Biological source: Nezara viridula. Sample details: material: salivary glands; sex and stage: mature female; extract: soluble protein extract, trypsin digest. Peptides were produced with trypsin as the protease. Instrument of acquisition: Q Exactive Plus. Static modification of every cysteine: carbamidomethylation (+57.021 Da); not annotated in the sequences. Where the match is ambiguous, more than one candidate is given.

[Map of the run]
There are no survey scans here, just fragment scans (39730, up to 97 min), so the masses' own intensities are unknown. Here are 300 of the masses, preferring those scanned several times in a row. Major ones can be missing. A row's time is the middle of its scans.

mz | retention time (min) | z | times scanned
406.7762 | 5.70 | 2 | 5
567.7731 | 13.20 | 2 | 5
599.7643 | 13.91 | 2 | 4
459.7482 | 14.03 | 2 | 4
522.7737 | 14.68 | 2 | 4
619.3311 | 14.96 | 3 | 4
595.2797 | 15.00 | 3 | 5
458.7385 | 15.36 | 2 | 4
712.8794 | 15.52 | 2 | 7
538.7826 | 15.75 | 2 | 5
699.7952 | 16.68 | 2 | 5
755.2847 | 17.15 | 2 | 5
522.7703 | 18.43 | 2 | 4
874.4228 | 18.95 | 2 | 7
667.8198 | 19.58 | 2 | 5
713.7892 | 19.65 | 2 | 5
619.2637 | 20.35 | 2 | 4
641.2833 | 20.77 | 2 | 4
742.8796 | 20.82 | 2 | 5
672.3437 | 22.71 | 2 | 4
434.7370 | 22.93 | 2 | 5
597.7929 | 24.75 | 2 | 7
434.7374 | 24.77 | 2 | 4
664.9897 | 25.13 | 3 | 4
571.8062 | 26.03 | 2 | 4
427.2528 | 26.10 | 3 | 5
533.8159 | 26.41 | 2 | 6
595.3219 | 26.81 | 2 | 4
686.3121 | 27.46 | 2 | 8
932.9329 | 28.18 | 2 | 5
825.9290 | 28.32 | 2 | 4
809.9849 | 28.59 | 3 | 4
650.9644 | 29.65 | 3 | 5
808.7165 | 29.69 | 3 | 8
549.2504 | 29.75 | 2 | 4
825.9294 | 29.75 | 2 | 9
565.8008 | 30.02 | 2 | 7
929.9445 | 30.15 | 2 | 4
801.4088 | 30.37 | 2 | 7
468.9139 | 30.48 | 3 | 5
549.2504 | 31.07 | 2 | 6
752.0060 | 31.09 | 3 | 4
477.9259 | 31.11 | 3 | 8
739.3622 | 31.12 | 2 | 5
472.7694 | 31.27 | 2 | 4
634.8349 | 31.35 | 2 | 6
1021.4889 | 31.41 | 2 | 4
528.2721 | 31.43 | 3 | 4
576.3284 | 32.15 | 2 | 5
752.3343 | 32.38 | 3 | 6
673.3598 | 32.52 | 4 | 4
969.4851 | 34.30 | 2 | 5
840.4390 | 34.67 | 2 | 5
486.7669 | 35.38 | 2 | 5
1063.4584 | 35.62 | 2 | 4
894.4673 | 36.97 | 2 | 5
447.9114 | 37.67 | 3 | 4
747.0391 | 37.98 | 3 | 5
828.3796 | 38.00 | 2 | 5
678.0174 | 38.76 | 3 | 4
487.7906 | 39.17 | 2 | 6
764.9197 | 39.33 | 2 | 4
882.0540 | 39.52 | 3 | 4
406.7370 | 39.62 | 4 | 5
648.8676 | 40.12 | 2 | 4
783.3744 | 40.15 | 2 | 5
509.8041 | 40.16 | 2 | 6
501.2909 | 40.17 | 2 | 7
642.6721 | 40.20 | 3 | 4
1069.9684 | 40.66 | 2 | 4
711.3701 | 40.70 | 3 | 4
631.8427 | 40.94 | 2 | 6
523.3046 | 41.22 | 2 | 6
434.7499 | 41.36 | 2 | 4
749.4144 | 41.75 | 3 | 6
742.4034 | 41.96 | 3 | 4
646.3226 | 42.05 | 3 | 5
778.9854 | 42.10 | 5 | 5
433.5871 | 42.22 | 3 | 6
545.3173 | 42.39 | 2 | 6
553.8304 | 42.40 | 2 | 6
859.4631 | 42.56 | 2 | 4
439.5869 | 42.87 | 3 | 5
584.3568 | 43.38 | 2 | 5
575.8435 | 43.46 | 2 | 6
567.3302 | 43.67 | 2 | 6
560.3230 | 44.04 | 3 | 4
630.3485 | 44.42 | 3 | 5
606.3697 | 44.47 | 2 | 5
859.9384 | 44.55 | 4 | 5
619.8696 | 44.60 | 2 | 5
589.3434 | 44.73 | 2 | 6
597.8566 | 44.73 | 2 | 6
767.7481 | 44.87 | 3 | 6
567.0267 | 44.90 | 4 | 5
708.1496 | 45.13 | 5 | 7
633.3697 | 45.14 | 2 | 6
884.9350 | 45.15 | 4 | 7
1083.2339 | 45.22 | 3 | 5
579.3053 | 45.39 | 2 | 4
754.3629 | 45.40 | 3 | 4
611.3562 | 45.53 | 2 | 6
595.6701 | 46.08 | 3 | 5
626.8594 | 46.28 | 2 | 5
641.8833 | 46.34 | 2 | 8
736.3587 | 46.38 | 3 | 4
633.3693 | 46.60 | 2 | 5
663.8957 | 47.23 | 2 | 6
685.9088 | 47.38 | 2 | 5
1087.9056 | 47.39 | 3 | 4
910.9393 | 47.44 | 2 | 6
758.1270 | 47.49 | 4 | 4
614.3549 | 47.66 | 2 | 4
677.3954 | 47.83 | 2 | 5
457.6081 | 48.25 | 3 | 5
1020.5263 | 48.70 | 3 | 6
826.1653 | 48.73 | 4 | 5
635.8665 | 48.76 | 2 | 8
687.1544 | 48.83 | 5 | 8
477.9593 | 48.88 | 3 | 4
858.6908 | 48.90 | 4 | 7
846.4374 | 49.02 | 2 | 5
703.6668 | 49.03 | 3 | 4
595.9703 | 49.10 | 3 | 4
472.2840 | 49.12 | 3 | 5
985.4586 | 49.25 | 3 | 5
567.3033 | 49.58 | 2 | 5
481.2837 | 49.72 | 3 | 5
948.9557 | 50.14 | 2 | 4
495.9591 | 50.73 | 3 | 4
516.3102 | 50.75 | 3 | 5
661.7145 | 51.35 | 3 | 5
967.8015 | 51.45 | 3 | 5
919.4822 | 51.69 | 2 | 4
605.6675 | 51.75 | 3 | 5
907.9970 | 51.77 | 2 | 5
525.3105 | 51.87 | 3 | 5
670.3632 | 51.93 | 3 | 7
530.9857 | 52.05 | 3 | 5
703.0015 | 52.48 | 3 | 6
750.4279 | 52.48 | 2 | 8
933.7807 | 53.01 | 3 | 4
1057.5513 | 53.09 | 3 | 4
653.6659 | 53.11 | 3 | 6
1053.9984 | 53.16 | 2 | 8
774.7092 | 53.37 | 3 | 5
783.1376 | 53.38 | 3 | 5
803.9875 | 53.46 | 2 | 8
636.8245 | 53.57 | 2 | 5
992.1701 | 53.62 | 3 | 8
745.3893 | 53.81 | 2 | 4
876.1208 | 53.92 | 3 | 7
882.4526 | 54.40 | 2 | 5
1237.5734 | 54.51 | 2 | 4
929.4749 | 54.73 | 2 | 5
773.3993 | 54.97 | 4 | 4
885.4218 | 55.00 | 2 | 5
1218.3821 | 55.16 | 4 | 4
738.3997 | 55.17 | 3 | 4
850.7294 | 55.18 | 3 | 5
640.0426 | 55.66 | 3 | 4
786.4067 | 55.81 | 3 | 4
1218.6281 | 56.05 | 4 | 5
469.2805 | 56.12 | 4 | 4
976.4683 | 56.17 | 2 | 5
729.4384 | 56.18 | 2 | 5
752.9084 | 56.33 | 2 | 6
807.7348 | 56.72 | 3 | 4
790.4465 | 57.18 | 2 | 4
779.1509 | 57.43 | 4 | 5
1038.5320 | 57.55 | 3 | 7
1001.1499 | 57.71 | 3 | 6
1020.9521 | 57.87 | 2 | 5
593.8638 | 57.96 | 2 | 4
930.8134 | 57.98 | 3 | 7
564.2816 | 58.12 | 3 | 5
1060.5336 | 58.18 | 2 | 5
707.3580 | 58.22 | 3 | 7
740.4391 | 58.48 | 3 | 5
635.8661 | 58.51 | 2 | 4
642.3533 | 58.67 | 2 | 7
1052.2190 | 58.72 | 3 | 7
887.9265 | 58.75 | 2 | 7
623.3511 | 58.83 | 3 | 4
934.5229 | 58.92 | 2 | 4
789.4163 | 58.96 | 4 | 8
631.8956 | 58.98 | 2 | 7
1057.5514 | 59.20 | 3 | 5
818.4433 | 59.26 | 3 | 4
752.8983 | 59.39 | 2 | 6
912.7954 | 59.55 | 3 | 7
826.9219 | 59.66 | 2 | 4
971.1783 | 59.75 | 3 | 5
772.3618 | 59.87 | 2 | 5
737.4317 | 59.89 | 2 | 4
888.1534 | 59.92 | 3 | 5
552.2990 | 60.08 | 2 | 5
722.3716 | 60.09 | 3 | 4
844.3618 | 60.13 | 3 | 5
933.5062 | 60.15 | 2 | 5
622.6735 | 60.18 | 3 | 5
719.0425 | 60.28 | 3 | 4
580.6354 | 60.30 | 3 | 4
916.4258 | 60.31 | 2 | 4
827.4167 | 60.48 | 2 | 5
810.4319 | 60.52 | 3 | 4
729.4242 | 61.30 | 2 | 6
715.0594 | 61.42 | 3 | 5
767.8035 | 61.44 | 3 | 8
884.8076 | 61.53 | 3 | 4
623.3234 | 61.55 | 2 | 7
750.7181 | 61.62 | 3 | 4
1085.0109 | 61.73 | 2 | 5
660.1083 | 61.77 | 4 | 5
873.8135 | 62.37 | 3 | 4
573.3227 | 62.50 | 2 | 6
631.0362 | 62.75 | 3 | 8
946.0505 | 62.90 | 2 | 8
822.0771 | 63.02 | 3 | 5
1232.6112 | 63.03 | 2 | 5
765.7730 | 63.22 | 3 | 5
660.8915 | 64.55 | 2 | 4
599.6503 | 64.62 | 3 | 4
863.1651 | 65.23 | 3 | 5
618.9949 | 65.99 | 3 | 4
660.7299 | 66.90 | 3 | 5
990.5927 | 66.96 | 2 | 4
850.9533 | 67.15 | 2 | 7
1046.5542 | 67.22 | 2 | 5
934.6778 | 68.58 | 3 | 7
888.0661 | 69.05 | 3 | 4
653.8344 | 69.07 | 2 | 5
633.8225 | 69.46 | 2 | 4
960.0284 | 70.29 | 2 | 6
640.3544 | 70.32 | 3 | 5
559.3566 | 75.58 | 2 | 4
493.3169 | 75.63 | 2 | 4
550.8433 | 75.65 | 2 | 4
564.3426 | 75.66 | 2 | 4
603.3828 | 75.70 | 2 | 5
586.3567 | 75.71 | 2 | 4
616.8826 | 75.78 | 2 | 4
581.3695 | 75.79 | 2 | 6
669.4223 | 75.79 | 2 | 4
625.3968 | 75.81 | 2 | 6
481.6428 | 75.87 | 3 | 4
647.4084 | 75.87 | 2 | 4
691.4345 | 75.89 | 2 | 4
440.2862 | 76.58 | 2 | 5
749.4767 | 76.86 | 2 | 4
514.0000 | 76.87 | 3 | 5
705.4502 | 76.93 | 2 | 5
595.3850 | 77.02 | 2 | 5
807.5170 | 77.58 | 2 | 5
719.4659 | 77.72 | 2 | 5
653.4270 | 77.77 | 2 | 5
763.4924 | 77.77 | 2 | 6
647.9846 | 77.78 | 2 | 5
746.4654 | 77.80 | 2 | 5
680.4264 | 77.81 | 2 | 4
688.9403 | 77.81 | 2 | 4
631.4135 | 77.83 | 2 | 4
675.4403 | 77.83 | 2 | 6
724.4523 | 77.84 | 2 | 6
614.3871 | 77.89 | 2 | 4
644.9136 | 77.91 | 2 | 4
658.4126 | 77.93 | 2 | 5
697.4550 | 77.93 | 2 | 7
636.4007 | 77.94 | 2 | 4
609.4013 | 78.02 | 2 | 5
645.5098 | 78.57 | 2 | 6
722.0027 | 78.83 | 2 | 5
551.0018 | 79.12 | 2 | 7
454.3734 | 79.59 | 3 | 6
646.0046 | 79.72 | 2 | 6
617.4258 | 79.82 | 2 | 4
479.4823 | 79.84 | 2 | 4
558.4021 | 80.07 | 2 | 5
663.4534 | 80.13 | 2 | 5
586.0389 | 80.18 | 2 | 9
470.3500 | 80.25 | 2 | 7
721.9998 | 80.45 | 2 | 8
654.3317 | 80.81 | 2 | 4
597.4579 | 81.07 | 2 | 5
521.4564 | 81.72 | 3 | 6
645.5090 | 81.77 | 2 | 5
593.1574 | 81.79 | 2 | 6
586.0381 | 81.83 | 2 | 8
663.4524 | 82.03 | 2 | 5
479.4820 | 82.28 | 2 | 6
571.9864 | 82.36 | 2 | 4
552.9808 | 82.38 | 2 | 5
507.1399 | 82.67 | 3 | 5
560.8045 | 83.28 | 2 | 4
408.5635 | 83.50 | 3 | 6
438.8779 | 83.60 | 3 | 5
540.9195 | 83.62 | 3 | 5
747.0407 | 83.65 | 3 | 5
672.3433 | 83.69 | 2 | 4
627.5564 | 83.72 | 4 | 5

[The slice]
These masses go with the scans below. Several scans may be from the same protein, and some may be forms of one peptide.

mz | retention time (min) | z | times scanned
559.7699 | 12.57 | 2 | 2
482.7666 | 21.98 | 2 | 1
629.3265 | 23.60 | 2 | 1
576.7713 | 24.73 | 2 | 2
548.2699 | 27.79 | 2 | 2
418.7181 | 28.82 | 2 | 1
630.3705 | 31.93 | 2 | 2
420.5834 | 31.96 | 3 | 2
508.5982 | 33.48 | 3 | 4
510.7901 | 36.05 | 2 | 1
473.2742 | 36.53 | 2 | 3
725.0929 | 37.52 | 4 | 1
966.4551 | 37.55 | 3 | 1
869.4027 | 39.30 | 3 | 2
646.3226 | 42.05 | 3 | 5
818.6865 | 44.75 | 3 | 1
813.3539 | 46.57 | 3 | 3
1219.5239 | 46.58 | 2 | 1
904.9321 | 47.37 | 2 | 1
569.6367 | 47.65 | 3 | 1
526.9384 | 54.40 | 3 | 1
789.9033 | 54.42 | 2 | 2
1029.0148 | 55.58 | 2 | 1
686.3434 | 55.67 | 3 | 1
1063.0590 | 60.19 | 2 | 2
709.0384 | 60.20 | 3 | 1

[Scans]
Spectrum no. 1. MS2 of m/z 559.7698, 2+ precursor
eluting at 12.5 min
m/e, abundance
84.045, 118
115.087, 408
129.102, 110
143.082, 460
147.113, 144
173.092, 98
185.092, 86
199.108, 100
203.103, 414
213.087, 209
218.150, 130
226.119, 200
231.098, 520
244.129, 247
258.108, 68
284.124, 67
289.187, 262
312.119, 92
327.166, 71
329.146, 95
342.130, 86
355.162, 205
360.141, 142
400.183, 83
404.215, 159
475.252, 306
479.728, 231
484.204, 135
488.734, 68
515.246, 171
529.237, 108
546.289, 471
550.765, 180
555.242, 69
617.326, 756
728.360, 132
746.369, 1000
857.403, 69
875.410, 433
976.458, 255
Labelled peaks: [(84.045, "imm(E-H2O)"), (115.087, "a2"), (129.102, "y1-H2O"), (143.082, "b2"), (147.113, "y1"), (173.092, "int(AT)"), (203.103, "int(TE-CO)"), (213.087, "int(TE-H2O)"), (218.150, "y2"), (226.119, "b3-H2O"), (231.098, "int(TE)"), (244.129, "b3"), (258.108, "int(AAD)"), (289.187, "y3"), (329.146, "int(AAAD)"), (342.130, "int(TEE-H2O)"), (355.162, "b4-H2O"), (360.141, "int(TEE)"), (404.215, "y4"), (475.252, "y5"), (479.728, "y10-H2O²⁺"), (484.204, "b5-H2O"), (488.734, "y10²⁺"), (515.246, "y11-H2O²⁺"), (546.289, "y6"), (550.765, "precursor-H2O²⁺"), (555.242, "b6-H2O"), (617.326, "y7"), (728.360, "y8-H2O"), (746.369, "y8"), (857.403, "y9-H2O"), (875.410, "y9"), (976.458, "y10")]
Rank 1: AATEEAAADAAK (0.99)

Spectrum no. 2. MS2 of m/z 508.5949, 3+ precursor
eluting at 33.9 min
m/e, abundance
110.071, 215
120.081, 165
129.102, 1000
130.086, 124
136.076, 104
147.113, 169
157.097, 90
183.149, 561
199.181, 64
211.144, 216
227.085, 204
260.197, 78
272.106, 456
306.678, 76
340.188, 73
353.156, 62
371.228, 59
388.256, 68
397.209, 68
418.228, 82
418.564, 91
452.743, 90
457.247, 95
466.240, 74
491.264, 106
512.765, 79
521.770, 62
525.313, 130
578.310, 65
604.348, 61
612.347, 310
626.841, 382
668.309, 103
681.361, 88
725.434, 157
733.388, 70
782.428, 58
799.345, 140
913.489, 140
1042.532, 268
Labelled peaks: -
Rank 1: not identified

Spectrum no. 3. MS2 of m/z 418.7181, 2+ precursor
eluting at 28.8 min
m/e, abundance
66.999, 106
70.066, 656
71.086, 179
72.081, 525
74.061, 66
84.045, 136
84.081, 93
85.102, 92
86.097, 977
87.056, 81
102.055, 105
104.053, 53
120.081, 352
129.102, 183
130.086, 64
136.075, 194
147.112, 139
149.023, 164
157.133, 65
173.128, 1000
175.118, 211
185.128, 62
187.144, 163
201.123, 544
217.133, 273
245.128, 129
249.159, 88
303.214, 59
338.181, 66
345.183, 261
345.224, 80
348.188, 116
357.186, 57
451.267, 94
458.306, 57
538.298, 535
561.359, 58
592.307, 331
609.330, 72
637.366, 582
Labelled peaks: [(70.066, "imm(P)"), (84.081, "imm(K-NH3)"), (87.056, "imm(N)"), (120.081, "imm(F)"), (129.102, "y1-H2O"), (130.086, "y1-NH3"), (147.112, "y1"), (217.133, "a2"), (245.128, "b2"), (345.183, "y6²⁺"), (348.188, "y3"), (592.307, "y5")]
Rank 1: FPPFSNK (0.95)

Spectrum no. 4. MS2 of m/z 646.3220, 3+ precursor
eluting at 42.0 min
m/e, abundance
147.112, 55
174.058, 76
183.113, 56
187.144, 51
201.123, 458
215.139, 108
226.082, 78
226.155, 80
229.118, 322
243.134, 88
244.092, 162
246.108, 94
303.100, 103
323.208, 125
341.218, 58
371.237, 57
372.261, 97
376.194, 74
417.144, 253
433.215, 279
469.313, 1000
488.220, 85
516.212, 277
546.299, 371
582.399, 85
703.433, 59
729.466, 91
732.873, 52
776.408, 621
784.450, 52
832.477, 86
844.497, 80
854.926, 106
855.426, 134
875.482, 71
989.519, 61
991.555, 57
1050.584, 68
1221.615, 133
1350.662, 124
Labelled peaks: [(147.112, "y1"), (187.144, "int(TL-CO)"), (201.123, "a2"), (215.139, "int(TL)"), (226.155, "int(PK)"), (229.118, "b2"), (243.134, "int(LE)"), (246.108, "int(SGT)"), (323.208, "int(PPK)"), (372.261, "y3"), (469.313, "y4"), (582.399, "y5"), (729.466, "y6"), (844.497, "y7"), (854.926, "y15²⁺"), (855.426, "y15²⁺ isotope"), (991.555, "y8"), (1221.615, "y10"), (1350.662, "y11")]
Rank 1: VESGTLEDDFDFLPPKK (0.99)

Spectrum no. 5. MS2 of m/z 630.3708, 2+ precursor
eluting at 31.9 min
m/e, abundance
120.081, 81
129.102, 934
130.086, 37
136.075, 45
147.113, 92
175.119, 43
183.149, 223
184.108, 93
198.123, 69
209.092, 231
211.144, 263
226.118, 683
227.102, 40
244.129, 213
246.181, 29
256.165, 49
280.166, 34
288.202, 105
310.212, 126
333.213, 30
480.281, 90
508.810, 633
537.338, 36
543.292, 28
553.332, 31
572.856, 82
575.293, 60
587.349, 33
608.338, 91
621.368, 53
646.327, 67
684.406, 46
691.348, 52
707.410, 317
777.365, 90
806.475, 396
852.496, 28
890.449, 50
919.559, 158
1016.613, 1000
Labelled peaks: [(120.081, "imm(F)"), (129.102, "y1-H2O"), (130.086, "y1-NH3"), (147.113, "y1"), (183.149, "int(PL-CO)"), (211.144, "int(PL)"), (226.118, "b2-H2O"), (227.102, "b2-NH3"), (244.129, "b2"), (246.181, "y2"), (310.212, "int(PLV)"), (333.213, "y3"), (480.281, "y4"), (508.810, "y9²⁺"), (537.338, "int(PLVVQ)"), (553.332, "b5"), (572.856, "y10²⁺"), (608.338, "y5"), (621.368, "precursor-H2O²⁺"), (684.406, "int(PLVVQF)"), (707.410, "y6"), (806.475, "y7"), (919.559, "y8"), (1016.613, "y9")]
Rank 1: DKPLVVQFSVK (0.99)

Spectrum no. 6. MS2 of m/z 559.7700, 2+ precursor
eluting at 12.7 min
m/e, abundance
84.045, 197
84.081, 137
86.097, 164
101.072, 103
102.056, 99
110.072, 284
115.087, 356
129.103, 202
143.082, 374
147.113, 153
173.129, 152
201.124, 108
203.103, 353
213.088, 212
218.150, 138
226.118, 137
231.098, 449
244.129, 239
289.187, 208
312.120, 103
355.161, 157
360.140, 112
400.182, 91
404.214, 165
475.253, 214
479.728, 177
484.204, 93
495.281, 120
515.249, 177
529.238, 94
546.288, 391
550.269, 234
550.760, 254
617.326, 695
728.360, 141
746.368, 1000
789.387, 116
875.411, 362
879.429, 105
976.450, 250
The same precursor as scan 1 and at about the same time. Shared peaks include that scan's y3, y4, y5, y6, y7, y8, y9 and y10.
Labelled peaks: [(84.045, "imm(E-H2O)"), (84.081, "imm(K-NH3)"), (102.056, "imm(E)"), (115.087, "a2"), (129.103, "y1-H2O"), (143.082, "b2"), (147.113, "y1"), (201.124, "y2-NH3"), (203.103, "int(TE-CO)"), (213.088, "int(TE-H2O)"), (218.150, "y2"), (226.118, "b3-H2O"), (231.098, "int(TE)"), (244.129, "b3"), (289.187, "y3"), (355.161, "b4-H2O"), (360.140, "int(TEE)"), (404.214, "y4"), (475.253, "y5"), (479.728, "y10-H2O²⁺"), (484.204, "b5-H2O"), (515.249, "y11-H2O²⁺"), (546.288, "y6"), (550.760, "precursor-H2O²⁺"), (617.326, "y7"), (728.360, "y8-H2O"), (746.368, "y8"), (875.411, "y9"), (976.450, "y10")]
Rank 1: AATEEAAADAAK (0.99)

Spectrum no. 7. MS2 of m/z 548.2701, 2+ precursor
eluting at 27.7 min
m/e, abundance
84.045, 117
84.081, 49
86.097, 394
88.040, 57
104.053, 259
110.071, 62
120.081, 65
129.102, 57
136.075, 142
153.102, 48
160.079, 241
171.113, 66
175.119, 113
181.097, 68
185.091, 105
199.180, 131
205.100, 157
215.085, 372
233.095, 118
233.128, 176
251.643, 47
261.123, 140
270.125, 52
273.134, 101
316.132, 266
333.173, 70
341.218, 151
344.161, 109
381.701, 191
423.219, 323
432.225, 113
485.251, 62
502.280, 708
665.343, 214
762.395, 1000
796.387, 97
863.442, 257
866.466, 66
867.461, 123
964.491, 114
Labelled peaks: -
Rank 1: no peptide assigned

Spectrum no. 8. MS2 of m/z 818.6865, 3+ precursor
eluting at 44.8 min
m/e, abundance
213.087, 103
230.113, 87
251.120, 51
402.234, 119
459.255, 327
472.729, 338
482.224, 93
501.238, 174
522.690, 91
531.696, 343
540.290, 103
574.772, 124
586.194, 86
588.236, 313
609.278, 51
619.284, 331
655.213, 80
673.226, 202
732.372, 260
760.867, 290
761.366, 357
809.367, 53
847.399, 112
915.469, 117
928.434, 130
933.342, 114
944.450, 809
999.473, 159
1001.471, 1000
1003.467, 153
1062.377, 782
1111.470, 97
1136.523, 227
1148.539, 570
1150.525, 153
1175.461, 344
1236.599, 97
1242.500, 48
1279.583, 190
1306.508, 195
Labelled peaks: [(213.087, "int(PD)"), (402.234, "y4"), (459.255, "y5"), (472.729, "y9²⁺"), (501.238, "y10²⁺"), (522.690, "b9-H2O²⁺"), (531.696, "b9²⁺"), (574.772, "y11²⁺"), (586.194, "b5"), (588.236, "b10²⁺"), (619.284, "y6"), (655.213, "b6-H2O"), (673.226, "b6"), (732.372, "y7"), (761.366, "y14²⁺"), (847.399, "y8"), (933.342, "b8"), (944.450, "y9"), (1001.471, "y10"), (1062.377, "b9"), (1111.470, "b10-CH4SO"), (1148.539, "y11"), (1175.461, "b10"), (1279.583, "y12"), (1306.508, "b11")]
Rank 1: DM(+15.99)HGESPYEIMFGPDICGPGTK (0.98)

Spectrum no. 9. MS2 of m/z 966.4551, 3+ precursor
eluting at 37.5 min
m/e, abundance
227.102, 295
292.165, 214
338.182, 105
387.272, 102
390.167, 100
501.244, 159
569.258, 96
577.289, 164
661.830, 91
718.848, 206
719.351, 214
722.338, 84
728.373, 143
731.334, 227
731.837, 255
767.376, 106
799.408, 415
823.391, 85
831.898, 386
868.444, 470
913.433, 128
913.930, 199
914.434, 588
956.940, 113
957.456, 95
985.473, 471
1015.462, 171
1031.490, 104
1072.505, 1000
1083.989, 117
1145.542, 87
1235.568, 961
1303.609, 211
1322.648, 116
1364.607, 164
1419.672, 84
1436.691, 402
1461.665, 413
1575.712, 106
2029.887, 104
Labelled peaks: [(227.102, "int(PE)"), (292.165, "b2"), (338.182, "y2"), (390.167, "int(PEY)"), (501.244, "y3"), (569.258, "int(PEIDN)"), (661.830, "b11²⁺"), (718.848, "b12²⁺"), (719.351, "b12²⁺ isotope"), (728.373, "y5"), (731.334, "y12²⁺"), (731.837, "y12²⁺ isotope"), (767.376, "b13²⁺"), (799.408, "y6"), (823.391, "b14-NH3²⁺"), (831.898, "b14²⁺"), (868.444, "b7"), (913.433, "b15²⁺"), (913.930, "b15²⁺ isotope"), (914.434, "y7"), (956.940, "b16²⁺"), (985.473, "y8"), (1015.462, "y17²⁺"), (1072.505, "y9"), (1083.989, "y18²⁺"), (1235.568, "y10"), (1303.609, "y22²⁺"), (1322.648, "b11"), (1364.607, "y11"), (1419.672, "b12-NH3"), (1436.691, "b12"), (1461.665, "y12"), (1575.712, "y13")]
Rank 1: YKGPWVHPEIDNPEYSADANLYYR (0.99)

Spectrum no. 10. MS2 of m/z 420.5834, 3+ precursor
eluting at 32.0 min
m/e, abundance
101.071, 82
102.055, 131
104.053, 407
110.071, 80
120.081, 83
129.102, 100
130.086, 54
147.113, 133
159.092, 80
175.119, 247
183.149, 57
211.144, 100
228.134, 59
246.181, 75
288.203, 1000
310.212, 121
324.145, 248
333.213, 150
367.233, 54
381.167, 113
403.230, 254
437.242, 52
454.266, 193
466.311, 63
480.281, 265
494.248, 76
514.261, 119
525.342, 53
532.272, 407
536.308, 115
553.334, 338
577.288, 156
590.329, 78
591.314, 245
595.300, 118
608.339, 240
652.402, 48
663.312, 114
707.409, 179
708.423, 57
Same neutral mass as scan 5, at another charge and at about the same time. The peaks in common include that scan's b5, y1, y2, y3, y4, y5 and y6.
Labelled peaks: [(101.071, "imm(Q)"), (120.081, "imm(F)"), (129.102, "y1-H2O"), (130.086, "y1-NH3"), (147.113, "y1"), (246.181, "y2"), (310.212, "int(PLV)"), (333.213, "y3"), (437.242, "b4-NH3"), (454.266, "b4"), (480.281, "y4"), (525.342, "a5"), (536.308, "b5-NH3"), (553.334, "b5"), (590.329, "y5-H2O"), (591.314, "y5-NH3"), (608.339, "y5"), (652.402, "b6"), (707.409, "y6")]
Rank 1: DKPLVVQFSVK (0.99)
Further peaks fit a co-eluting peptide: WHGLTMEDIR [z=3] - y1 175.119, y2 288.203, b2 324.145, b3 381.167, y3 403.230, b4 494.248, y4 532.272, b5 595.300, y5 663.312

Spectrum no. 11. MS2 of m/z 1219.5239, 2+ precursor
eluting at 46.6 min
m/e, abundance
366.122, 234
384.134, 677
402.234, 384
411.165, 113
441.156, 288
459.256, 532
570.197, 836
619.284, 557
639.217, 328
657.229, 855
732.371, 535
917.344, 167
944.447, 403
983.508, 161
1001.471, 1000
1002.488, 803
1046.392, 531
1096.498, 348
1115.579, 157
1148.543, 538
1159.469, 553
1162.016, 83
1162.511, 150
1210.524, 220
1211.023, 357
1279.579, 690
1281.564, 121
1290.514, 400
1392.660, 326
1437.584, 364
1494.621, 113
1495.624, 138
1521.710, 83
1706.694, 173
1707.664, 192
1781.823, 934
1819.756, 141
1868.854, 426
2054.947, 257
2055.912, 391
Against scan 8, this peptide measures about 16.00 Da lighter. Shared peaks include that scan's y4, y5, y6, y7, y9, y10, y11 and y12. Shifted by that mass: that scan's b5 to 570.197, b6 to 657.229, b8 to 917.344, b9 to 1046.392, b10 to 1159.469.
Labelled peaks: [(366.122, "b3-H2O"), (384.134, "b3"), (402.234, "y4"), (411.165, "int(HGES)"), (441.156, "b4"), (459.256, "y5"), (570.197, "b5"), (619.284, "y6"), (639.217, "b6-H2O"), (657.229, "b6"), (732.371, "y7"), (917.344, "b8"), (944.447, "y9"), (1001.471, "y10"), (1046.392, "b9"), (1096.498, "y20²⁺"), (1148.543, "y11"), (1159.469, "b10"), (1162.016, "y21²⁺"), (1162.511, "y21²⁺ isotope"), (1210.524, "precursor-H2O²⁺"), (1211.023, "precursor-NH3²⁺"), (1279.579, "y12"), (1290.514, "b11"), (1392.660, "y13"), (1437.584, "b12"), (1494.621, "b13"), (1495.624, "b13 isotope"), (1521.710, "y14"), (1706.694, "b15"), (1781.823, "y16"), (1819.756, "b16"), (1868.854, "y17"), (2054.947, "y19")]
Rank 1: DMHGESPYEIMFGPDICGPGTK (0.99)

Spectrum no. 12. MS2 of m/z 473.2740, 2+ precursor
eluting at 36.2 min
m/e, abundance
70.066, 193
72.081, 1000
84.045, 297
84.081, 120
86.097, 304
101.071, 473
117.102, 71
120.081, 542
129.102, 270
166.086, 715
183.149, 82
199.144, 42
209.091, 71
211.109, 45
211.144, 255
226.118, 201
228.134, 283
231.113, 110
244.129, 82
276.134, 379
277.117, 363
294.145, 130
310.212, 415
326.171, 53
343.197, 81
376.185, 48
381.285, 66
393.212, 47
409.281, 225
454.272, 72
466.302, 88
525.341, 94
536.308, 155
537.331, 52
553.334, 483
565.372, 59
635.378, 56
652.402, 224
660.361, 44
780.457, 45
Relative to scan 5, this peptide measures about 314.19 Da lighter. Shared peaks include scan 5's b2 and b5. Shifted by that mass: scan 5's y4 to 166.086 (y1 here), y5 to 294.145 (y2 here), y6 to 393.212 (y3 here).
Labelled peaks: [(70.066, "imm(P)"), (72.081, "imm(V)"), (84.045, "imm(Q-NH3)"), (84.081, "imm(K-NH3)"), (86.097, "imm(L/I)"), (101.071, "imm(Q)"), (120.081, "imm(F)"), (166.086, "y1"), (183.149, "int(PL-CO)"), (199.144, "int(VV)"), (211.144, "int(PL)"), (226.118, "b2-H2O"), (228.134, "int(VQ)"), (244.129, "b2"), (276.134, "y2-H2O"), (277.117, "y2-NH3"), (294.145, "y2"), (310.212, "int(PLV)"), (376.185, "y3-NH3"), (393.212, "y3"), (409.281, "int(PLVV)"), (525.341, "a5"), (536.308, "b5-NH3"), (553.334, "b5"), (635.378, "b6-NH3"), (652.402, "b6"), (780.457, "b7")]
Rank 1: DKPLVVQF (0.98)

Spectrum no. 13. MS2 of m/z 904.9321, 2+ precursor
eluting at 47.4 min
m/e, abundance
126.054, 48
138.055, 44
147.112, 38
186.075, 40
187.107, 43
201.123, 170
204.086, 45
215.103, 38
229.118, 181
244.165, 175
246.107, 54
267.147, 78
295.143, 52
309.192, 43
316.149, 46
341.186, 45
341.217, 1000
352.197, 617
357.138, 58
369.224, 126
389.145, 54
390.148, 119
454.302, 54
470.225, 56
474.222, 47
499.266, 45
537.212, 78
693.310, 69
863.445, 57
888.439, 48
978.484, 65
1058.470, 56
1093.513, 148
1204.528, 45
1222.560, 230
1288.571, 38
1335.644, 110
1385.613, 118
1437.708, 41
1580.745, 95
Relative to scan 4, the neutral mass is about 128.09 Da lighter. The peaks in common include scan 4's b2 and y1. Moved by the same mass: scan 4's y3 to 244.165 (y2 here), y4 to 341.217 (y3 here), y5 to 454.302 (y4 here), y10 to 1093.513 (y9 here), y11 to 1222.560 (y10 here).
Labelled peaks: [(147.112, "y1"), (201.123, "a2"), (229.118, "b2"), (244.165, "y2"), (246.107, "int(SGT)"), (316.149, "b3"), (341.217, "y3"), (454.302, "y4"), (474.222, "b5"), (978.484, "y8"), (1093.513, "y9"), (1222.560, "y10"), (1335.644, "y11"), (1580.745, "y14")]
Rank 1: VESGTLEDDFDFLPPK (0.99)

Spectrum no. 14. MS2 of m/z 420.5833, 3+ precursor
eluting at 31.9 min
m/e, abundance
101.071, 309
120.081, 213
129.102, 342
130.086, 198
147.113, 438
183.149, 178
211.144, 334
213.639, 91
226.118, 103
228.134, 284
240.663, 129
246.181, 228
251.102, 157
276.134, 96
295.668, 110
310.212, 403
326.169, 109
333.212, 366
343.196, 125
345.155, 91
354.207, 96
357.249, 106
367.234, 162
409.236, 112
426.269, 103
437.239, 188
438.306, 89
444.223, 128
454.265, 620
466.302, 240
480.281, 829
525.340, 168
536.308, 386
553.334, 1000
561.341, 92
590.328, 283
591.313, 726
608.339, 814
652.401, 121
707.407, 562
The same precursor as scan 10 and at about the same time. Shared peaks include scan 10's b5, b6, y1, y2, y3, y4, y5 and y6.
Labelled peaks: [(101.071, "imm(Q)"), (120.081, "imm(F)"), (129.102, "y1-H2O"), (130.086, "y1-NH3"), (147.113, "y1"), (183.149, "int(PL-CO)"), (211.144, "int(PL)"), (226.118, "b2-H2O"), (228.134, "int(VQ)"), (246.181, "y2"), (276.134, "int(QF)"), (295.668, "y5-H2O²⁺"), (310.212, "int(PLV)"), (333.212, "y3"), (354.207, "y6²⁺"), (426.269, "a4"), (437.239, "b4-NH3"), (438.306, "int(KPLV)"), (454.265, "b4"), (480.281, "y4"), (525.340, "a5"), (536.308, "b5-NH3"), (553.334, "b5"), (590.328, "y5-H2O"), (591.313, "y5-NH3"), (608.339, "y5"), (652.401, "b6"), (707.407, "y6")]
Rank 1: DKPLVVQFSVK (0.99)

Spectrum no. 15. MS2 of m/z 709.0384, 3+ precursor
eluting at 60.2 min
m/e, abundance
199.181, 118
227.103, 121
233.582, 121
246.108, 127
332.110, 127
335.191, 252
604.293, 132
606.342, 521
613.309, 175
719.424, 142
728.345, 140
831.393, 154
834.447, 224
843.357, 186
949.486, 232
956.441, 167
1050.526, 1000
Labelled peaks: [(246.108, "b3"), (335.191, "y3"), (606.342, "y6"), (719.424, "y7"), (831.393, "b8-H2O"), (834.447, "y8"), (949.486, "y9"), (1050.526, "y10")]
Rank 1: SGTIFDDILITDDLSLASTK (0.90)

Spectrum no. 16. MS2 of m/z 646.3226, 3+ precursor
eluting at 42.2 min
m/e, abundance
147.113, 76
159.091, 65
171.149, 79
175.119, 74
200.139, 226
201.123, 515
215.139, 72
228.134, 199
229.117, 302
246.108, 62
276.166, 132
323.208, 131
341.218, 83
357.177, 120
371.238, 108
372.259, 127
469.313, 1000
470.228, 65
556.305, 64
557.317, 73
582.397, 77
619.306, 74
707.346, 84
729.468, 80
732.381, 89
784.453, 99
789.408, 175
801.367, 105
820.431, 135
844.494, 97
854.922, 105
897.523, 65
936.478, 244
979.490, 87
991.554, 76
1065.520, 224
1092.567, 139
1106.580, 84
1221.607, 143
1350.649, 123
The same precursor as scan 4 and at about the same time. Recurring here: that scan's y4, y5, y6, y7, y8, y10, y11 and y15²⁺.
Labelled peaks: [(147.113, "y1"), (201.123, "a2"), (215.139, "int(TL)"), (229.117, "b2"), (246.108, "int(SGT)"), (323.208, "int(PPK)"), (372.259, "y3"), (469.313, "y4"), (582.397, "y5"), (729.468, "y6"), (732.381, "y12²⁺"), (844.494, "y7"), (854.922, "y15²⁺"), (991.554, "y8"), (1106.580, "y9"), (1221.607, "y10"), (1350.649, "y11")]
Rank 1: VESGTLEDDFDFLPPKK (0.99)

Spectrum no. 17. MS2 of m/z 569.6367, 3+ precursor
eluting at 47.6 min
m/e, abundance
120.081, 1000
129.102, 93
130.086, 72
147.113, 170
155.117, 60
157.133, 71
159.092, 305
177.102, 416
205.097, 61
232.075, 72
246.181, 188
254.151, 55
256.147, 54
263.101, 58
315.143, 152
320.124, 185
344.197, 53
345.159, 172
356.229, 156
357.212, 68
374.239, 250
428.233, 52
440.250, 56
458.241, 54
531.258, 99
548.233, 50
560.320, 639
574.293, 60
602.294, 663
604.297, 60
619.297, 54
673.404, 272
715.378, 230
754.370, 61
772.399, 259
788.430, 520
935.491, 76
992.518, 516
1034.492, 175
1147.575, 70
Labelled peaks: [(120.081, "imm(F)"), (129.102, "y1-H2O"), (130.086, "y1-NH3"), (147.113, "y1"), (159.092, "imm(W)"), (177.102, "int(GF-CO)"), (205.097, "int(GF)"), (232.075, "int(CA)"), (246.181, "y2"), (263.101, "int(FD)"), (315.143, "int(WQ)"), (320.124, "int(GFD)"), (345.159, "int(LCA)"), (356.229, "y3-H2O"), (357.212, "y3-NH3"), (374.239, "y3"), (458.241, "int(LCAI)"), (531.258, "b4"), (560.320, "y4"), (574.293, "b10²⁺"), (602.294, "b5"), (673.404, "y5"), (715.378, "b6"), (772.399, "b7"), (788.430, "y6"), (935.491, "y7"), (992.518, "y8"), (1034.492, "b9"), (1147.575, "b10")]
Rank 1: KELCAIGFDLWQVK (0.99)

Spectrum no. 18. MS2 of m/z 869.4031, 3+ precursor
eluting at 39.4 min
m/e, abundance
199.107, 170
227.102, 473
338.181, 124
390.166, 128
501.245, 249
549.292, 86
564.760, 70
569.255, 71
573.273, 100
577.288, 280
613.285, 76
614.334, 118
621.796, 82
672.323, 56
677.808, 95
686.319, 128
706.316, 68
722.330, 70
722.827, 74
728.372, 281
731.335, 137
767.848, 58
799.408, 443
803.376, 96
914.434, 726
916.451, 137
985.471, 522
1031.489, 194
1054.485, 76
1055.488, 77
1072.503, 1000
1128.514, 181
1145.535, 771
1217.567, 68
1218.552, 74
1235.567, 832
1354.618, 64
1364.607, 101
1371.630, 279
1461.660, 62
Compared with scan 9, the neutral mass is about 291.16 Da lighter. Shared peaks include that scan's y6, y7, y8, y9, y10, y11, y12 and y12²⁺. Moved by the same mass, divided by the ion's charge: that scan's b7 to 577.288 (b5 here), b11 to 1031.489 (b9 here), b12 to 1145.535 (b10 here), b12²⁺ to 573.273 (b10²⁺ here), b13²⁺ to 621.796 (b11²⁺ here).
Labelled peaks: [(199.107, "int(PE-CO)"), (227.102, "int(PE)"), (338.181, "y2"), (390.166, "int(PEY)"), (501.245, "y3"), (549.292, "a5"), (564.760, "b10-NH3²⁺"), (569.255, "int(PEIDN)"), (573.273, "b10²⁺"), (577.288, "b5"), (613.285, "b11-NH3²⁺"), (614.334, "y4"), (621.796, "b11²⁺"), (677.808, "b12-NH3²⁺"), (686.319, "b12²⁺"), (722.330, "y12-H2O²⁺"), (722.827, "y12-NH3²⁺"), (728.372, "y5"), (731.335, "y12²⁺"), (767.848, "b13²⁺"), (799.408, "y6"), (803.376, "b7"), (914.434, "y7"), (985.471, "y8"), (1031.489, "b9"), (1054.485, "y9-H2O"), (1055.488, "y9-H2O isotope"), (1072.503, "y9"), (1128.514, "b10-NH3"), (1145.535, "b10"), (1235.567, "y10"), (1364.607, "y11"), (1371.630, "b12"), (1461.660, "y12")]
Rank 1: GPWVHPEIDNPEYSADANLYYR (0.99)

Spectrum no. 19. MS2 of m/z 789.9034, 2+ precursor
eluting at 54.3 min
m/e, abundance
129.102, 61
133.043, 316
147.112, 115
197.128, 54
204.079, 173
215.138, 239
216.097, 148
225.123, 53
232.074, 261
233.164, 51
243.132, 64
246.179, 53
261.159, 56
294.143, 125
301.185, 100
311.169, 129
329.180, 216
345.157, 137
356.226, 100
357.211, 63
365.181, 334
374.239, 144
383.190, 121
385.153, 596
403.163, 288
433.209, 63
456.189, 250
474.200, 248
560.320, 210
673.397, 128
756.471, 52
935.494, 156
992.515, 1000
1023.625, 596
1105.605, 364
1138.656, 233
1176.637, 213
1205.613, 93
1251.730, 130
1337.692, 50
Against scan 17, this peptide measures about 128.10 Da lighter. Recurring here: scan 17's y1, y2, y3, y4, y5, y7 and y8. Moved by the same mass: scan 17's b4 to 403.163 (b3 here), b5 to 474.200 (b4 here).
Labelled peaks: [(129.102, "y1-H2O"), (133.043, "imm(C(cam))"), (147.112, "y1"), (204.079, "int(CA-CO)"), (215.138, "a2"), (225.123, "b2-H2O"), (232.074, "int(CA)"), (243.132, "b2"), (246.179, "y2"), (345.157, "int(LCA)"), (356.226, "y3-H2O"), (357.211, "y3-NH3"), (374.239, "y3"), (385.153, "b3-H2O"), (403.163, "b3"), (433.209, "int(IGFD)"), (456.189, "b4-H2O"), (474.200, "b4"), (560.320, "y4"), (673.397, "y5"), (935.494, "y7"), (992.515, "y8"), (1105.605, "y9"), (1176.637, "y10")]
Rank 1: ELCAIGFDLWQVK (0.99)

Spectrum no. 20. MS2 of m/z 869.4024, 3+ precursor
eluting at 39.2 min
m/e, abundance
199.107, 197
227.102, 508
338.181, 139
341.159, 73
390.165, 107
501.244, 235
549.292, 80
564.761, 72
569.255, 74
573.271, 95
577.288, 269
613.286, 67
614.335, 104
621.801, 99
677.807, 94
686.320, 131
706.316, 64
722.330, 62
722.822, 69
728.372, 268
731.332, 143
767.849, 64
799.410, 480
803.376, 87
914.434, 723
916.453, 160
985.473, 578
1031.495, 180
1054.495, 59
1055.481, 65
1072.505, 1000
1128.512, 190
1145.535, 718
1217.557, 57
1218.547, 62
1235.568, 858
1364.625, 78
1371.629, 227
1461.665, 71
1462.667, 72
The same precursor as scan 18 and at about the same time. The peaks in common include scan 18's y6, y7, y8, y9, y10, y11, y12 and y12²⁺.
Labelled peaks: [(199.107, "int(PE-CO)"), (227.102, "int(PE)"), (338.181, "y2"), (341.159, "b3"), (390.165, "int(PEY)"), (501.244, "y3"), (549.292, "a5"), (564.761, "b10-NH3²⁺"), (569.255, "int(PEIDN)"), (573.271, "b10²⁺"), (577.288, "b5"), (613.286, "b11-NH3²⁺"), (614.335, "y4"), (621.801, "b11²⁺"), (677.807, "b12-NH3²⁺"), (686.320, "b12²⁺"), (722.330, "y12-H2O²⁺"), (722.822, "y12-NH3²⁺"), (728.372, "y5"), (731.332, "y12²⁺"), (767.849, "b13²⁺"), (799.410, "y6"), (803.376, "b7"), (914.434, "y7"), (985.473, "y8"), (1031.495, "b9"), (1054.495, "y9-H2O"), (1055.481, "y9-NH3"), (1072.505, "y9"), (1128.512, "b10-NH3"), (1145.535, "b10"), (1217.557, "y10-H2O"), (1218.547, "y10-NH3"), (1235.568, "y10"), (1364.625, "y11"), (1371.629, "b12"), (1461.665, "y12"), (1462.667, "y12 isotope")]
Rank 1: GPWVHPEIDNPEYSADANLYYR (0.99)

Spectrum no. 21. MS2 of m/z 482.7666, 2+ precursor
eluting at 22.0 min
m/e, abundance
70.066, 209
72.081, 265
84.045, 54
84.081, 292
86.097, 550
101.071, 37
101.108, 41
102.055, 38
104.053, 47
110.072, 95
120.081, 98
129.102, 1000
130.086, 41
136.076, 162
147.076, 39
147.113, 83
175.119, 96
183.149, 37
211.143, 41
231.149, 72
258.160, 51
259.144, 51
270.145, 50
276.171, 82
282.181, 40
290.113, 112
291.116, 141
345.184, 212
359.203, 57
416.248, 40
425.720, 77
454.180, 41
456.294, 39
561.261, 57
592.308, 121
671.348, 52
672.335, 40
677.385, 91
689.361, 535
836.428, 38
Relative to scan 3, the neutral mass is about 128.10 Da heavier. Shared peaks include scan 3's y1, y5 and y6²⁺.
Labelled peaks: [(70.066, "imm(P)"), (84.081, "imm(K-NH3)"), (101.108, "a1"), (120.081, "imm(F)"), (129.102, "y1-H2O"), (130.086, "y1-NH3"), (147.113, "y1"), (258.160, "b2-H2O"), (259.144, "b2-NH3"), (276.171, "b2"), (345.184, "y6²⁺"), (592.308, "y5"), (671.348, "y6-H2O"), (672.335, "y6-NH3"), (689.361, "y6"), (836.428, "y7")]
Rank 1: KFPPFSNK (0.99)

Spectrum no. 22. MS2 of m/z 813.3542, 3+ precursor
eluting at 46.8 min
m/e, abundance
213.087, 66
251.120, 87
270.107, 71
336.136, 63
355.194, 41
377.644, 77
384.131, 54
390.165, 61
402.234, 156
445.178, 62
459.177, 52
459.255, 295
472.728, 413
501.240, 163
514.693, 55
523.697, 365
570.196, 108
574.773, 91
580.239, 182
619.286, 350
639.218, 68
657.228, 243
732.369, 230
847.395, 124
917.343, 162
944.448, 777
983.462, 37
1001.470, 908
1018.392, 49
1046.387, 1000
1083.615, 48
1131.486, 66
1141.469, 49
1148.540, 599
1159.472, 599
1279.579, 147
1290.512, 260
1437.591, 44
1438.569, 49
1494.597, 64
The same neutral mass as scan 11, at another charge and at about the same time. Recurring here: that scan's y4, y5, y6, y7, y9, y10, y11 and y12.
Labelled peaks: [(213.087, "int(PD)"), (270.107, "int(GPD)"), (336.136, "int(MFG)"), (377.644, "b7²⁺"), (384.131, "b3"), (390.165, "int(PYE)"), (402.234, "y4"), (459.177, "b8²⁺"), (459.255, "y5"), (472.728, "y9²⁺"), (501.240, "y10²⁺"), (514.693, "b9-H2O²⁺"), (523.697, "b9²⁺"), (570.196, "b5"), (574.773, "y11²⁺"), (580.239, "b10²⁺"), (619.286, "y6"), (639.218, "b6-H2O"), (657.228, "b6"), (732.369, "y7"), (847.395, "y8"), (917.343, "b8"), (944.448, "y9"), (983.462, "y10-H2O"), (1001.470, "y10"), (1018.392, "a9"), (1046.387, "b9"), (1141.469, "b10-H2O"), (1148.540, "y11"), (1159.472, "b10"), (1279.579, "y12"), (1290.512, "b11"), (1437.591, "b12"), (1494.597, "b13")]
Rank 1: DMHGESPYEIMFGPDICGPGTK (0.99)

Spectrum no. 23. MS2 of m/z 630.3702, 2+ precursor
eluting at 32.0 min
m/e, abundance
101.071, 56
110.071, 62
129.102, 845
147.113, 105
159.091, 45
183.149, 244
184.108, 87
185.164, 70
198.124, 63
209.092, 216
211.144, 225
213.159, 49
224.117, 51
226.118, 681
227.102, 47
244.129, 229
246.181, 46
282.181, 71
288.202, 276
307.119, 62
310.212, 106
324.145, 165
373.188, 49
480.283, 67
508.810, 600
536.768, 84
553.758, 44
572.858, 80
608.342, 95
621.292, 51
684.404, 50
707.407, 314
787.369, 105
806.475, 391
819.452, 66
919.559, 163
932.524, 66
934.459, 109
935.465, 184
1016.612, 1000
The same precursor as scan 5 and at about the same time. Shared peaks include scan 5's y4, y5, y6, y7, y8, y9, y9²⁺ and y10²⁺.
Labelled peaks: [(101.071, "imm(Q)"), (129.102, "y1-H2O"), (147.113, "y1"), (183.149, "int(PL-CO)"), (185.164, "int(LV-CO)"), (211.144, "int(PL)"), (213.159, "int(LV)"), (226.118, "b2-H2O"), (227.102, "b2-NH3"), (244.129, "b2"), (246.181, "y2"), (310.212, "int(PLV)"), (480.283, "y4"), (508.810, "y9²⁺"), (572.858, "y10²⁺"), (608.342, "y5"), (684.404, "int(PLVVQF)"), (707.407, "y6"), (806.475, "y7"), (919.559, "y8"), (1016.612, "y9")]
Rank 1: DKPLVVQFSVK (0.99)

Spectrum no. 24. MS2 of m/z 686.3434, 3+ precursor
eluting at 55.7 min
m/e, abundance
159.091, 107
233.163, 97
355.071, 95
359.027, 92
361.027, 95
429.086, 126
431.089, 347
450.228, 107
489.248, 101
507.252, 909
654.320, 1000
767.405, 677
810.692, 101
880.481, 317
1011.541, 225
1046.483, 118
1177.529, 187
Labelled peaks: [(450.228, "y4"), (489.248, "y5-H2O"), (507.252, "y5"), (654.320, "y6"), (767.405, "y7"), (880.481, "y8"), (1011.541, "y9"), (1046.483, "b11"), (1177.529, "b12")]
Rank 1: GTGQLSAATCVMLLFGSTSR (0.90)

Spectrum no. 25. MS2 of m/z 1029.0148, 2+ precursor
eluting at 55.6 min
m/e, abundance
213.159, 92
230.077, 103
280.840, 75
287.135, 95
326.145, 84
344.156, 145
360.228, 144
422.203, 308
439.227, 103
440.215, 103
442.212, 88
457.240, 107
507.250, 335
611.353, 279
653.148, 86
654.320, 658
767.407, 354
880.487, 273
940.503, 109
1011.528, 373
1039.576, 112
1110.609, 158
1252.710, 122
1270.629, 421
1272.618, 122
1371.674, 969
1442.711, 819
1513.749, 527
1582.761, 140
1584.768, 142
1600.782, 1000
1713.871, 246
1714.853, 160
Same neutral mass as scan 24, in a different charge state and at about the same time. Shared peaks include that scan's y5, y6, y7, y8 and y9.
Labelled peaks: [(287.135, "int(TGQ)"), (326.145, "b4-H2O"), (344.156, "b4"), (439.227, "b5-H2O"), (440.215, "b5-NH3"), (457.240, "b5"), (507.250, "y5"), (654.320, "y6"), (767.407, "y7"), (880.487, "y8"), (1011.528, "y9"), (1270.629, "y11"), (1272.618, "b13-H2O"), (1371.674, "y12"), (1442.711, "y13"), (1513.749, "y14"), (1582.761, "y15-H2O"), (1600.782, "y15"), (1713.871, "y16")]
Rank 1: GTGQLSAATCVMLLFGSTSR (0.99)

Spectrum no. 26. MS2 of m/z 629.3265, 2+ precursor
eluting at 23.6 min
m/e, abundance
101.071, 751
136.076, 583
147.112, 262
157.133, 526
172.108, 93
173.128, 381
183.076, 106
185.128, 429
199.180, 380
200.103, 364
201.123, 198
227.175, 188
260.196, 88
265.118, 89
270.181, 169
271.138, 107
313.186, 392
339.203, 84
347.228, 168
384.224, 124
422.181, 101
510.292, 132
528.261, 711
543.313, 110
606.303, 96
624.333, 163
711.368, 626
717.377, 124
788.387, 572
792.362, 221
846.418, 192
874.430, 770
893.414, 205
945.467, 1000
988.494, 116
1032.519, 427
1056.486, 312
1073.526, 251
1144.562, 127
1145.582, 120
Labelled peaks: [(101.071, "imm(Q)"), (136.076, "imm(Y)"), (147.112, "y1"), (157.133, "a2"), (172.108, "int(AQ-CO)"), (173.128, "int(SI-CO)"), (185.128, "b2"), (200.103, "int(AQ)"), (201.123, "int(SI)"), (260.196, "y2"), (271.138, "int(AQA)"), (313.186, "b3"), (347.228, "y3"), (384.224, "b4"), (510.292, "y4"), (528.261, "y9-H2O²⁺"), (624.333, "y5"), (711.368, "y6"), (874.430, "y7"), (893.414, "b8-H2O"), (945.467, "y8"), (1073.526, "y9"), (1144.562, "y10")]
Rank 1: LAQAYSNYSIK (0.99)

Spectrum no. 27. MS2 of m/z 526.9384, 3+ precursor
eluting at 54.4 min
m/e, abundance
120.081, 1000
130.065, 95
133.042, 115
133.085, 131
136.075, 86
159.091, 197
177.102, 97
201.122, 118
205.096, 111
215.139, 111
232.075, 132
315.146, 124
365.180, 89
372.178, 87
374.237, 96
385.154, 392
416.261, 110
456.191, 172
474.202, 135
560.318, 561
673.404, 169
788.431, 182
The same neutral mass as scan 19, in a different charge state and at about the same time. The peaks in common include that scan's b4, y3, y4 and y5.
Labelled peaks: [(120.081, "imm(F)"), (133.042, "imm(C(cam))"), (159.091, "imm(W)"), (177.102, "int(GF-CO)"), (205.096, "int(GF)"), (215.139, "a2"), (232.075, "int(CA)"), (315.146, "int(WQ)"), (374.237, "y3"), (385.154, "b3-H2O"), (456.191, "b4-H2O"), (474.202, "b4"), (560.318, "y4"), (673.404, "y5"), (788.431, "y6")]
Rank 1: ELCAIGFDLWQVK (0.90)

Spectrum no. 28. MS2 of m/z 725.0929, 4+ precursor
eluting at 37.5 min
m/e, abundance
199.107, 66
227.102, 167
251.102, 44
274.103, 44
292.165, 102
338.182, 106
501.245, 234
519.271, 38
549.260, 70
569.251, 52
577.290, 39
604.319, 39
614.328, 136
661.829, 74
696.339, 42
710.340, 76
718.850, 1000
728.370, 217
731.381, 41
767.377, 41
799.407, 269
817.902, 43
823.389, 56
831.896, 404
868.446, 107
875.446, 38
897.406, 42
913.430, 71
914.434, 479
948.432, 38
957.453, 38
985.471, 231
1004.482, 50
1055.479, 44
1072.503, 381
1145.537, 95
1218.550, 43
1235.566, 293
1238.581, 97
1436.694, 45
The same neutral mass as scan 9, at another charge and at about the same time. Shared peaks include scan 9's y2, y3, y5, y6, y7, y8, y9 and y10.
Labelled peaks: [(199.107, "int(PE-CO)"), (227.102, "int(PE)"), (251.102, "int(YS)"), (274.103, "int(SAD)"), (292.165, "b2"), (338.182, "y2"), (501.245, "y3"), (569.251, "int(PEIDN)"), (604.319, "b10²⁺"), (614.328, "y4"), (661.829, "b11²⁺"), (710.340, "b12-NH3²⁺"), (718.850, "b12²⁺"), (728.370, "y5"), (731.381, "b6"), (767.377, "b13²⁺"), (799.407, "y6"), (823.389, "b14-NH3²⁺"), (831.896, "b14²⁺"), (868.446, "b7"), (897.406, "y7-NH3"), (913.430, "b15²⁺"), (914.434, "y7"), (948.432, "b16-NH3²⁺"), (985.471, "y8"), (1055.479, "y9-NH3"), (1072.503, "y9"), (1218.550, "y10-NH3"), (1235.566, "y10"), (1436.694, "b12")]
Rank 1: YKGPWVHPEIDNPEYSADANLYYR (0.99)

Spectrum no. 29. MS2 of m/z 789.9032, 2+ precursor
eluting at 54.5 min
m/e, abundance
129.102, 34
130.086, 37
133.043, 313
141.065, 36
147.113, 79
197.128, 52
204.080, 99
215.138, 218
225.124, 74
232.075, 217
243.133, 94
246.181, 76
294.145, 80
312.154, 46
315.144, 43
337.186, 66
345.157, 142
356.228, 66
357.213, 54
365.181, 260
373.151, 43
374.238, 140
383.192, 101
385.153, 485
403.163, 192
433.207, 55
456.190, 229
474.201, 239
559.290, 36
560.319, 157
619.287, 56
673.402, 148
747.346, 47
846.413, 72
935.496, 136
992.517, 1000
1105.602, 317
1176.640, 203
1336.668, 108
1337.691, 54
The same precursor as scan 19 and at about the same time. The peaks in common include that scan's y2, y3, y4, y5, y7, y8, y9 and y10.
Labelled peaks: [(129.102, "y1-H2O"), (130.086, "y1-NH3"), (133.043, "imm(C(cam))"), (147.113, "y1"), (204.080, "int(CA-CO)"), (215.138, "a2"), (225.124, "b2-H2O"), (232.075, "int(CA)"), (243.133, "b2"), (246.181, "y2"), (315.144, "int(WQ)"), (345.157, "int(LCA)"), (356.228, "y3-H2O"), (357.213, "y3-NH3"), (374.238, "y3"), (385.153, "b3-H2O"), (403.163, "b3"), (433.207, "int(IGFD)"), (456.190, "b4-H2O"), (474.201, "b4"), (560.319, "y4"), (673.402, "y5"), (935.496, "y7"), (992.517, "y8"), (1105.602, "y9"), (1176.640, "y10"), (1336.668, "y11")]
Rank 1: ELCAIGFDLWQVK (0.99)

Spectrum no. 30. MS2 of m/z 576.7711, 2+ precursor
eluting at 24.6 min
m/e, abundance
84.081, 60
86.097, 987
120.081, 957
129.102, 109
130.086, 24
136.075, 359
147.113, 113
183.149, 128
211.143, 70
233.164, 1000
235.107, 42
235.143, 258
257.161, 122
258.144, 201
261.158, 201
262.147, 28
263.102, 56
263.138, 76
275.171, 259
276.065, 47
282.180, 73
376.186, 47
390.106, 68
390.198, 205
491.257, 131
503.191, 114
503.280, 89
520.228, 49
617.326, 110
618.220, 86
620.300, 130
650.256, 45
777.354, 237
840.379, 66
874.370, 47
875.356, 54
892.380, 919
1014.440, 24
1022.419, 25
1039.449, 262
Labelled peaks: [(84.081, "imm(K-NH3)"), (86.097, "imm(L/I)"), (120.081, "imm(F)"), (129.102, "y1-H2O"), (130.086, "y1-NH3"), (147.113, "y1"), (233.164, "a2"), (235.107, "int(FD-CO)"), (257.161, "y2-H2O"), (258.144, "y2-NH3"), (261.158, "b2"), (263.102, "int(FD)"), (275.171, "y2"), (276.065, "int(DC)"), (376.186, "b3"), (390.106, "int(DCN)"), (390.198, "y3"), (503.191, "int(DCNL)"), (503.280, "y4"), (520.228, "y8²⁺"), (617.326, "y5"), (650.256, "b5"), (777.354, "y6"), (874.370, "y7-H2O"), (875.356, "y7-NH3"), (892.380, "y7"), (1022.419, "y8-NH3"), (1039.449, "y8")]
Rank 1: LFDCNLDQK (0.99)

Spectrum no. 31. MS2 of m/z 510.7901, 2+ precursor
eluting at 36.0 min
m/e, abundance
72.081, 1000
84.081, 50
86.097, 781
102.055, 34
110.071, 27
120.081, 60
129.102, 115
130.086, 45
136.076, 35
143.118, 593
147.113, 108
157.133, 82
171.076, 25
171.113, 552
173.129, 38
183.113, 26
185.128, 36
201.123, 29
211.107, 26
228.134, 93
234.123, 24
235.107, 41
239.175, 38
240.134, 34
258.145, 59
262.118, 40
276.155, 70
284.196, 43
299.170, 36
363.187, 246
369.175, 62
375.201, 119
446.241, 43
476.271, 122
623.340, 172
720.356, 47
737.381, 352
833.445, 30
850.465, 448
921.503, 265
Labelled peaks: [(72.081, "imm(V)"), (84.081, "imm(K-NH3)"), (86.097, "imm(L/I)"), (102.055, "imm(E)"), (120.081, "imm(F)"), (129.102, "y1-H2O"), (130.086, "y1-NH3"), (143.118, "a2"), (147.113, "y1"), (157.133, "int(AL-CO)"), (171.113, "b2"), (173.129, "int(LS-CO)"), (183.113, "int(LS-H2O)"), (185.128, "int(AL)"), (201.123, "int(LS)"), (228.134, "int(LN)"), (234.123, "int(NF-CO)"), (258.145, "y2-H2O"), (262.118, "int(NF)"), (276.155, "y2"), (284.196, "b3"), (299.170, "int(ALN)"), (363.187, "y3"), (375.201, "int(LNF)"), (446.241, "int(ALNF)"), (476.271, "y4"), (623.340, "y5"), (720.356, "y6-NH3"), (737.381, "y6"), (833.445, "y7-NH3"), (850.465, "y7"), (921.503, "y8")]
Rank 1: VALNFLSEK (0.99)

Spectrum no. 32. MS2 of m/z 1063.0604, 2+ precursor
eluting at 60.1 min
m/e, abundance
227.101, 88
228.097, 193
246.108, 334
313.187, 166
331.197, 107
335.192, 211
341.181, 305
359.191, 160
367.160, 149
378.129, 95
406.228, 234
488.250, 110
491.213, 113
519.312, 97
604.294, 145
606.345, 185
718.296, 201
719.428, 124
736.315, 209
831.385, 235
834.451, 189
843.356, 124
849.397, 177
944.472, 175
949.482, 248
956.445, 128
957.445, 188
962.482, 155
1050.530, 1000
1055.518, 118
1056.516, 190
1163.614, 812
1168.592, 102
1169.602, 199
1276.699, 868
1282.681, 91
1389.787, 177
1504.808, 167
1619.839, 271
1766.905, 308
Same neutral mass as scan 15, at another charge and at about the same time. Shared peaks include that scan's b3, y3, y6, y7, y8, y9 and y10.
Labelled peaks: [(228.097, "b3-H2O"), (246.108, "b3"), (331.197, "a4"), (335.192, "y3"), (341.181, "b4-H2O"), (359.191, "b4"), (378.129, "int(FDD)"), (406.228, "y4"), (488.250, "b5-H2O"), (491.213, "int(IFDD)"), (519.312, "y5"), (606.345, "y6"), (718.296, "b7-H2O"), (719.428, "y7"), (736.315, "b7"), (831.385, "b8-H2O"), (834.451, "y8"), (849.397, "b8"), (944.472, "b9-H2O"), (949.482, "y9"), (962.482, "b9"), (1050.530, "y10"), (1163.614, "y11"), (1276.699, "y12"), (1389.787, "y13"), (1504.808, "y14"), (1619.839, "y15"), (1766.905, "y16")]
Rank 1: SGTIFDDILITDDLSLASTK (0.90)

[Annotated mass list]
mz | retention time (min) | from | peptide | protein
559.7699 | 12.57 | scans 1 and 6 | AATEEAAADAAK | Calreticulin (A0A9P0E6S3)
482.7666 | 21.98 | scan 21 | KFPPFSNK | Calreticulin (A0A9P0E6S3)
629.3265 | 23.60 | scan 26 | LAQAYSNYSIK | Solute carrier family 66 member 3 (A0A9P0H732)
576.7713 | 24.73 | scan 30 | LFDCNLDQK | Calreticulin (A0A9P0E6S3)
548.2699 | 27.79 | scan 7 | unassigned | -
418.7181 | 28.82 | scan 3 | FPPFSNK | Calreticulin (A0A9P0E6S3)
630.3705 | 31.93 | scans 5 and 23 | DKPLVVQFSVK | Calreticulin (A0A9P0E6S3)
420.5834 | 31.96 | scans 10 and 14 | DKPLVVQFSVK | Calreticulin (A0A9P0E6S3)
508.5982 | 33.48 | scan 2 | unassigned | -
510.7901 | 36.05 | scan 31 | VALNFLSEK | Solute carrier family 66 member 3 (A0A9P0H732)
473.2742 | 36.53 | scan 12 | DKPLVVQF | Calreticulin (A0A9P0E6S3)
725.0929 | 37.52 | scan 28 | YKGPWVHPEIDNPEYSADANLYYR | Calreticulin (A0A9P0E6S3)
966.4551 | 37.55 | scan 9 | YKGPWVHPEIDNPEYSADANLYYR | Calreticulin (A0A9P0E6S3)
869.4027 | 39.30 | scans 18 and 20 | GPWVHPEIDNPEYSADANLYYR | Calreticulin (A0A9P0E6S3)
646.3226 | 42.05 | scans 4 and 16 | VESGTLEDDFDFLPPKK | Calreticulin (A0A9P0E6S3)
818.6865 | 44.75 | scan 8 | DM(+15.99)HGESPYEIMFGPDICGPGTK | Calreticulin (A0A9P0E6S3)
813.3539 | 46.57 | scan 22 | DMHGESPYEIMFGPDICGPGTK | Calreticulin (A0A9P0E6S3)
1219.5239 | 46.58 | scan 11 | DMHGESPYEIMFGPDICGPGTK | Calreticulin (A0A9P0E6S3)
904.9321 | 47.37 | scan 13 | VESGTLEDDFDFLPPK | Calreticulin (A0A9P0E6S3)
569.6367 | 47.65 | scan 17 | KELCAIGFDLWQVK | Calreticulin (A0A9P0E6S3)
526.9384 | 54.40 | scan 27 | ELCAIGFDLWQVK | Calreticulin (A0A9P0E6S3)
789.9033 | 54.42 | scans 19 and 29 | ELCAIGFDLWQVK | Calreticulin (A0A9P0E6S3)
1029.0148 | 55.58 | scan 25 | GTGQLSAATCVMLLFGSTSR | Solute carrier family 66 member 3 (A0A9P0H732)
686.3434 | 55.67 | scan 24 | GTGQLSAATCVMLLFGSTSR | Solute carrier family 66 member 3 (A0A9P0H732)
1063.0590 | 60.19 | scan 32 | SGTIFDDILITDDLSLASTK | Calreticulin (A0A9P0E6S3)
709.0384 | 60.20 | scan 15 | SGTIFDDILITDDLSLASTK | Calreticulin (A0A9P0E6S3)

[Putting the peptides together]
- Scans 1, 3, 4, 5, 6, 8, 9, 10, 11, 12, 13, 14, 15, 16, 17, 18, 19, 20, 21, 22, 23, 27, 28, 29, 30 and 32: 14 peptides of Calreticulin (NEZAVI_LOCUS5343, A0A9P0E6S3). These scans cover residues 77-95, 109-139, 188-204, 282-339 and 363-374 of its 399 residues.
- Scans 24, 25, 26 and 31: 3 peptides of Solute carrier family 66 member 3 (NEZAVI_LOCUS6664, A0A9P0H732). These scans cover residues 8-16 and 164-194 of its 245 residues.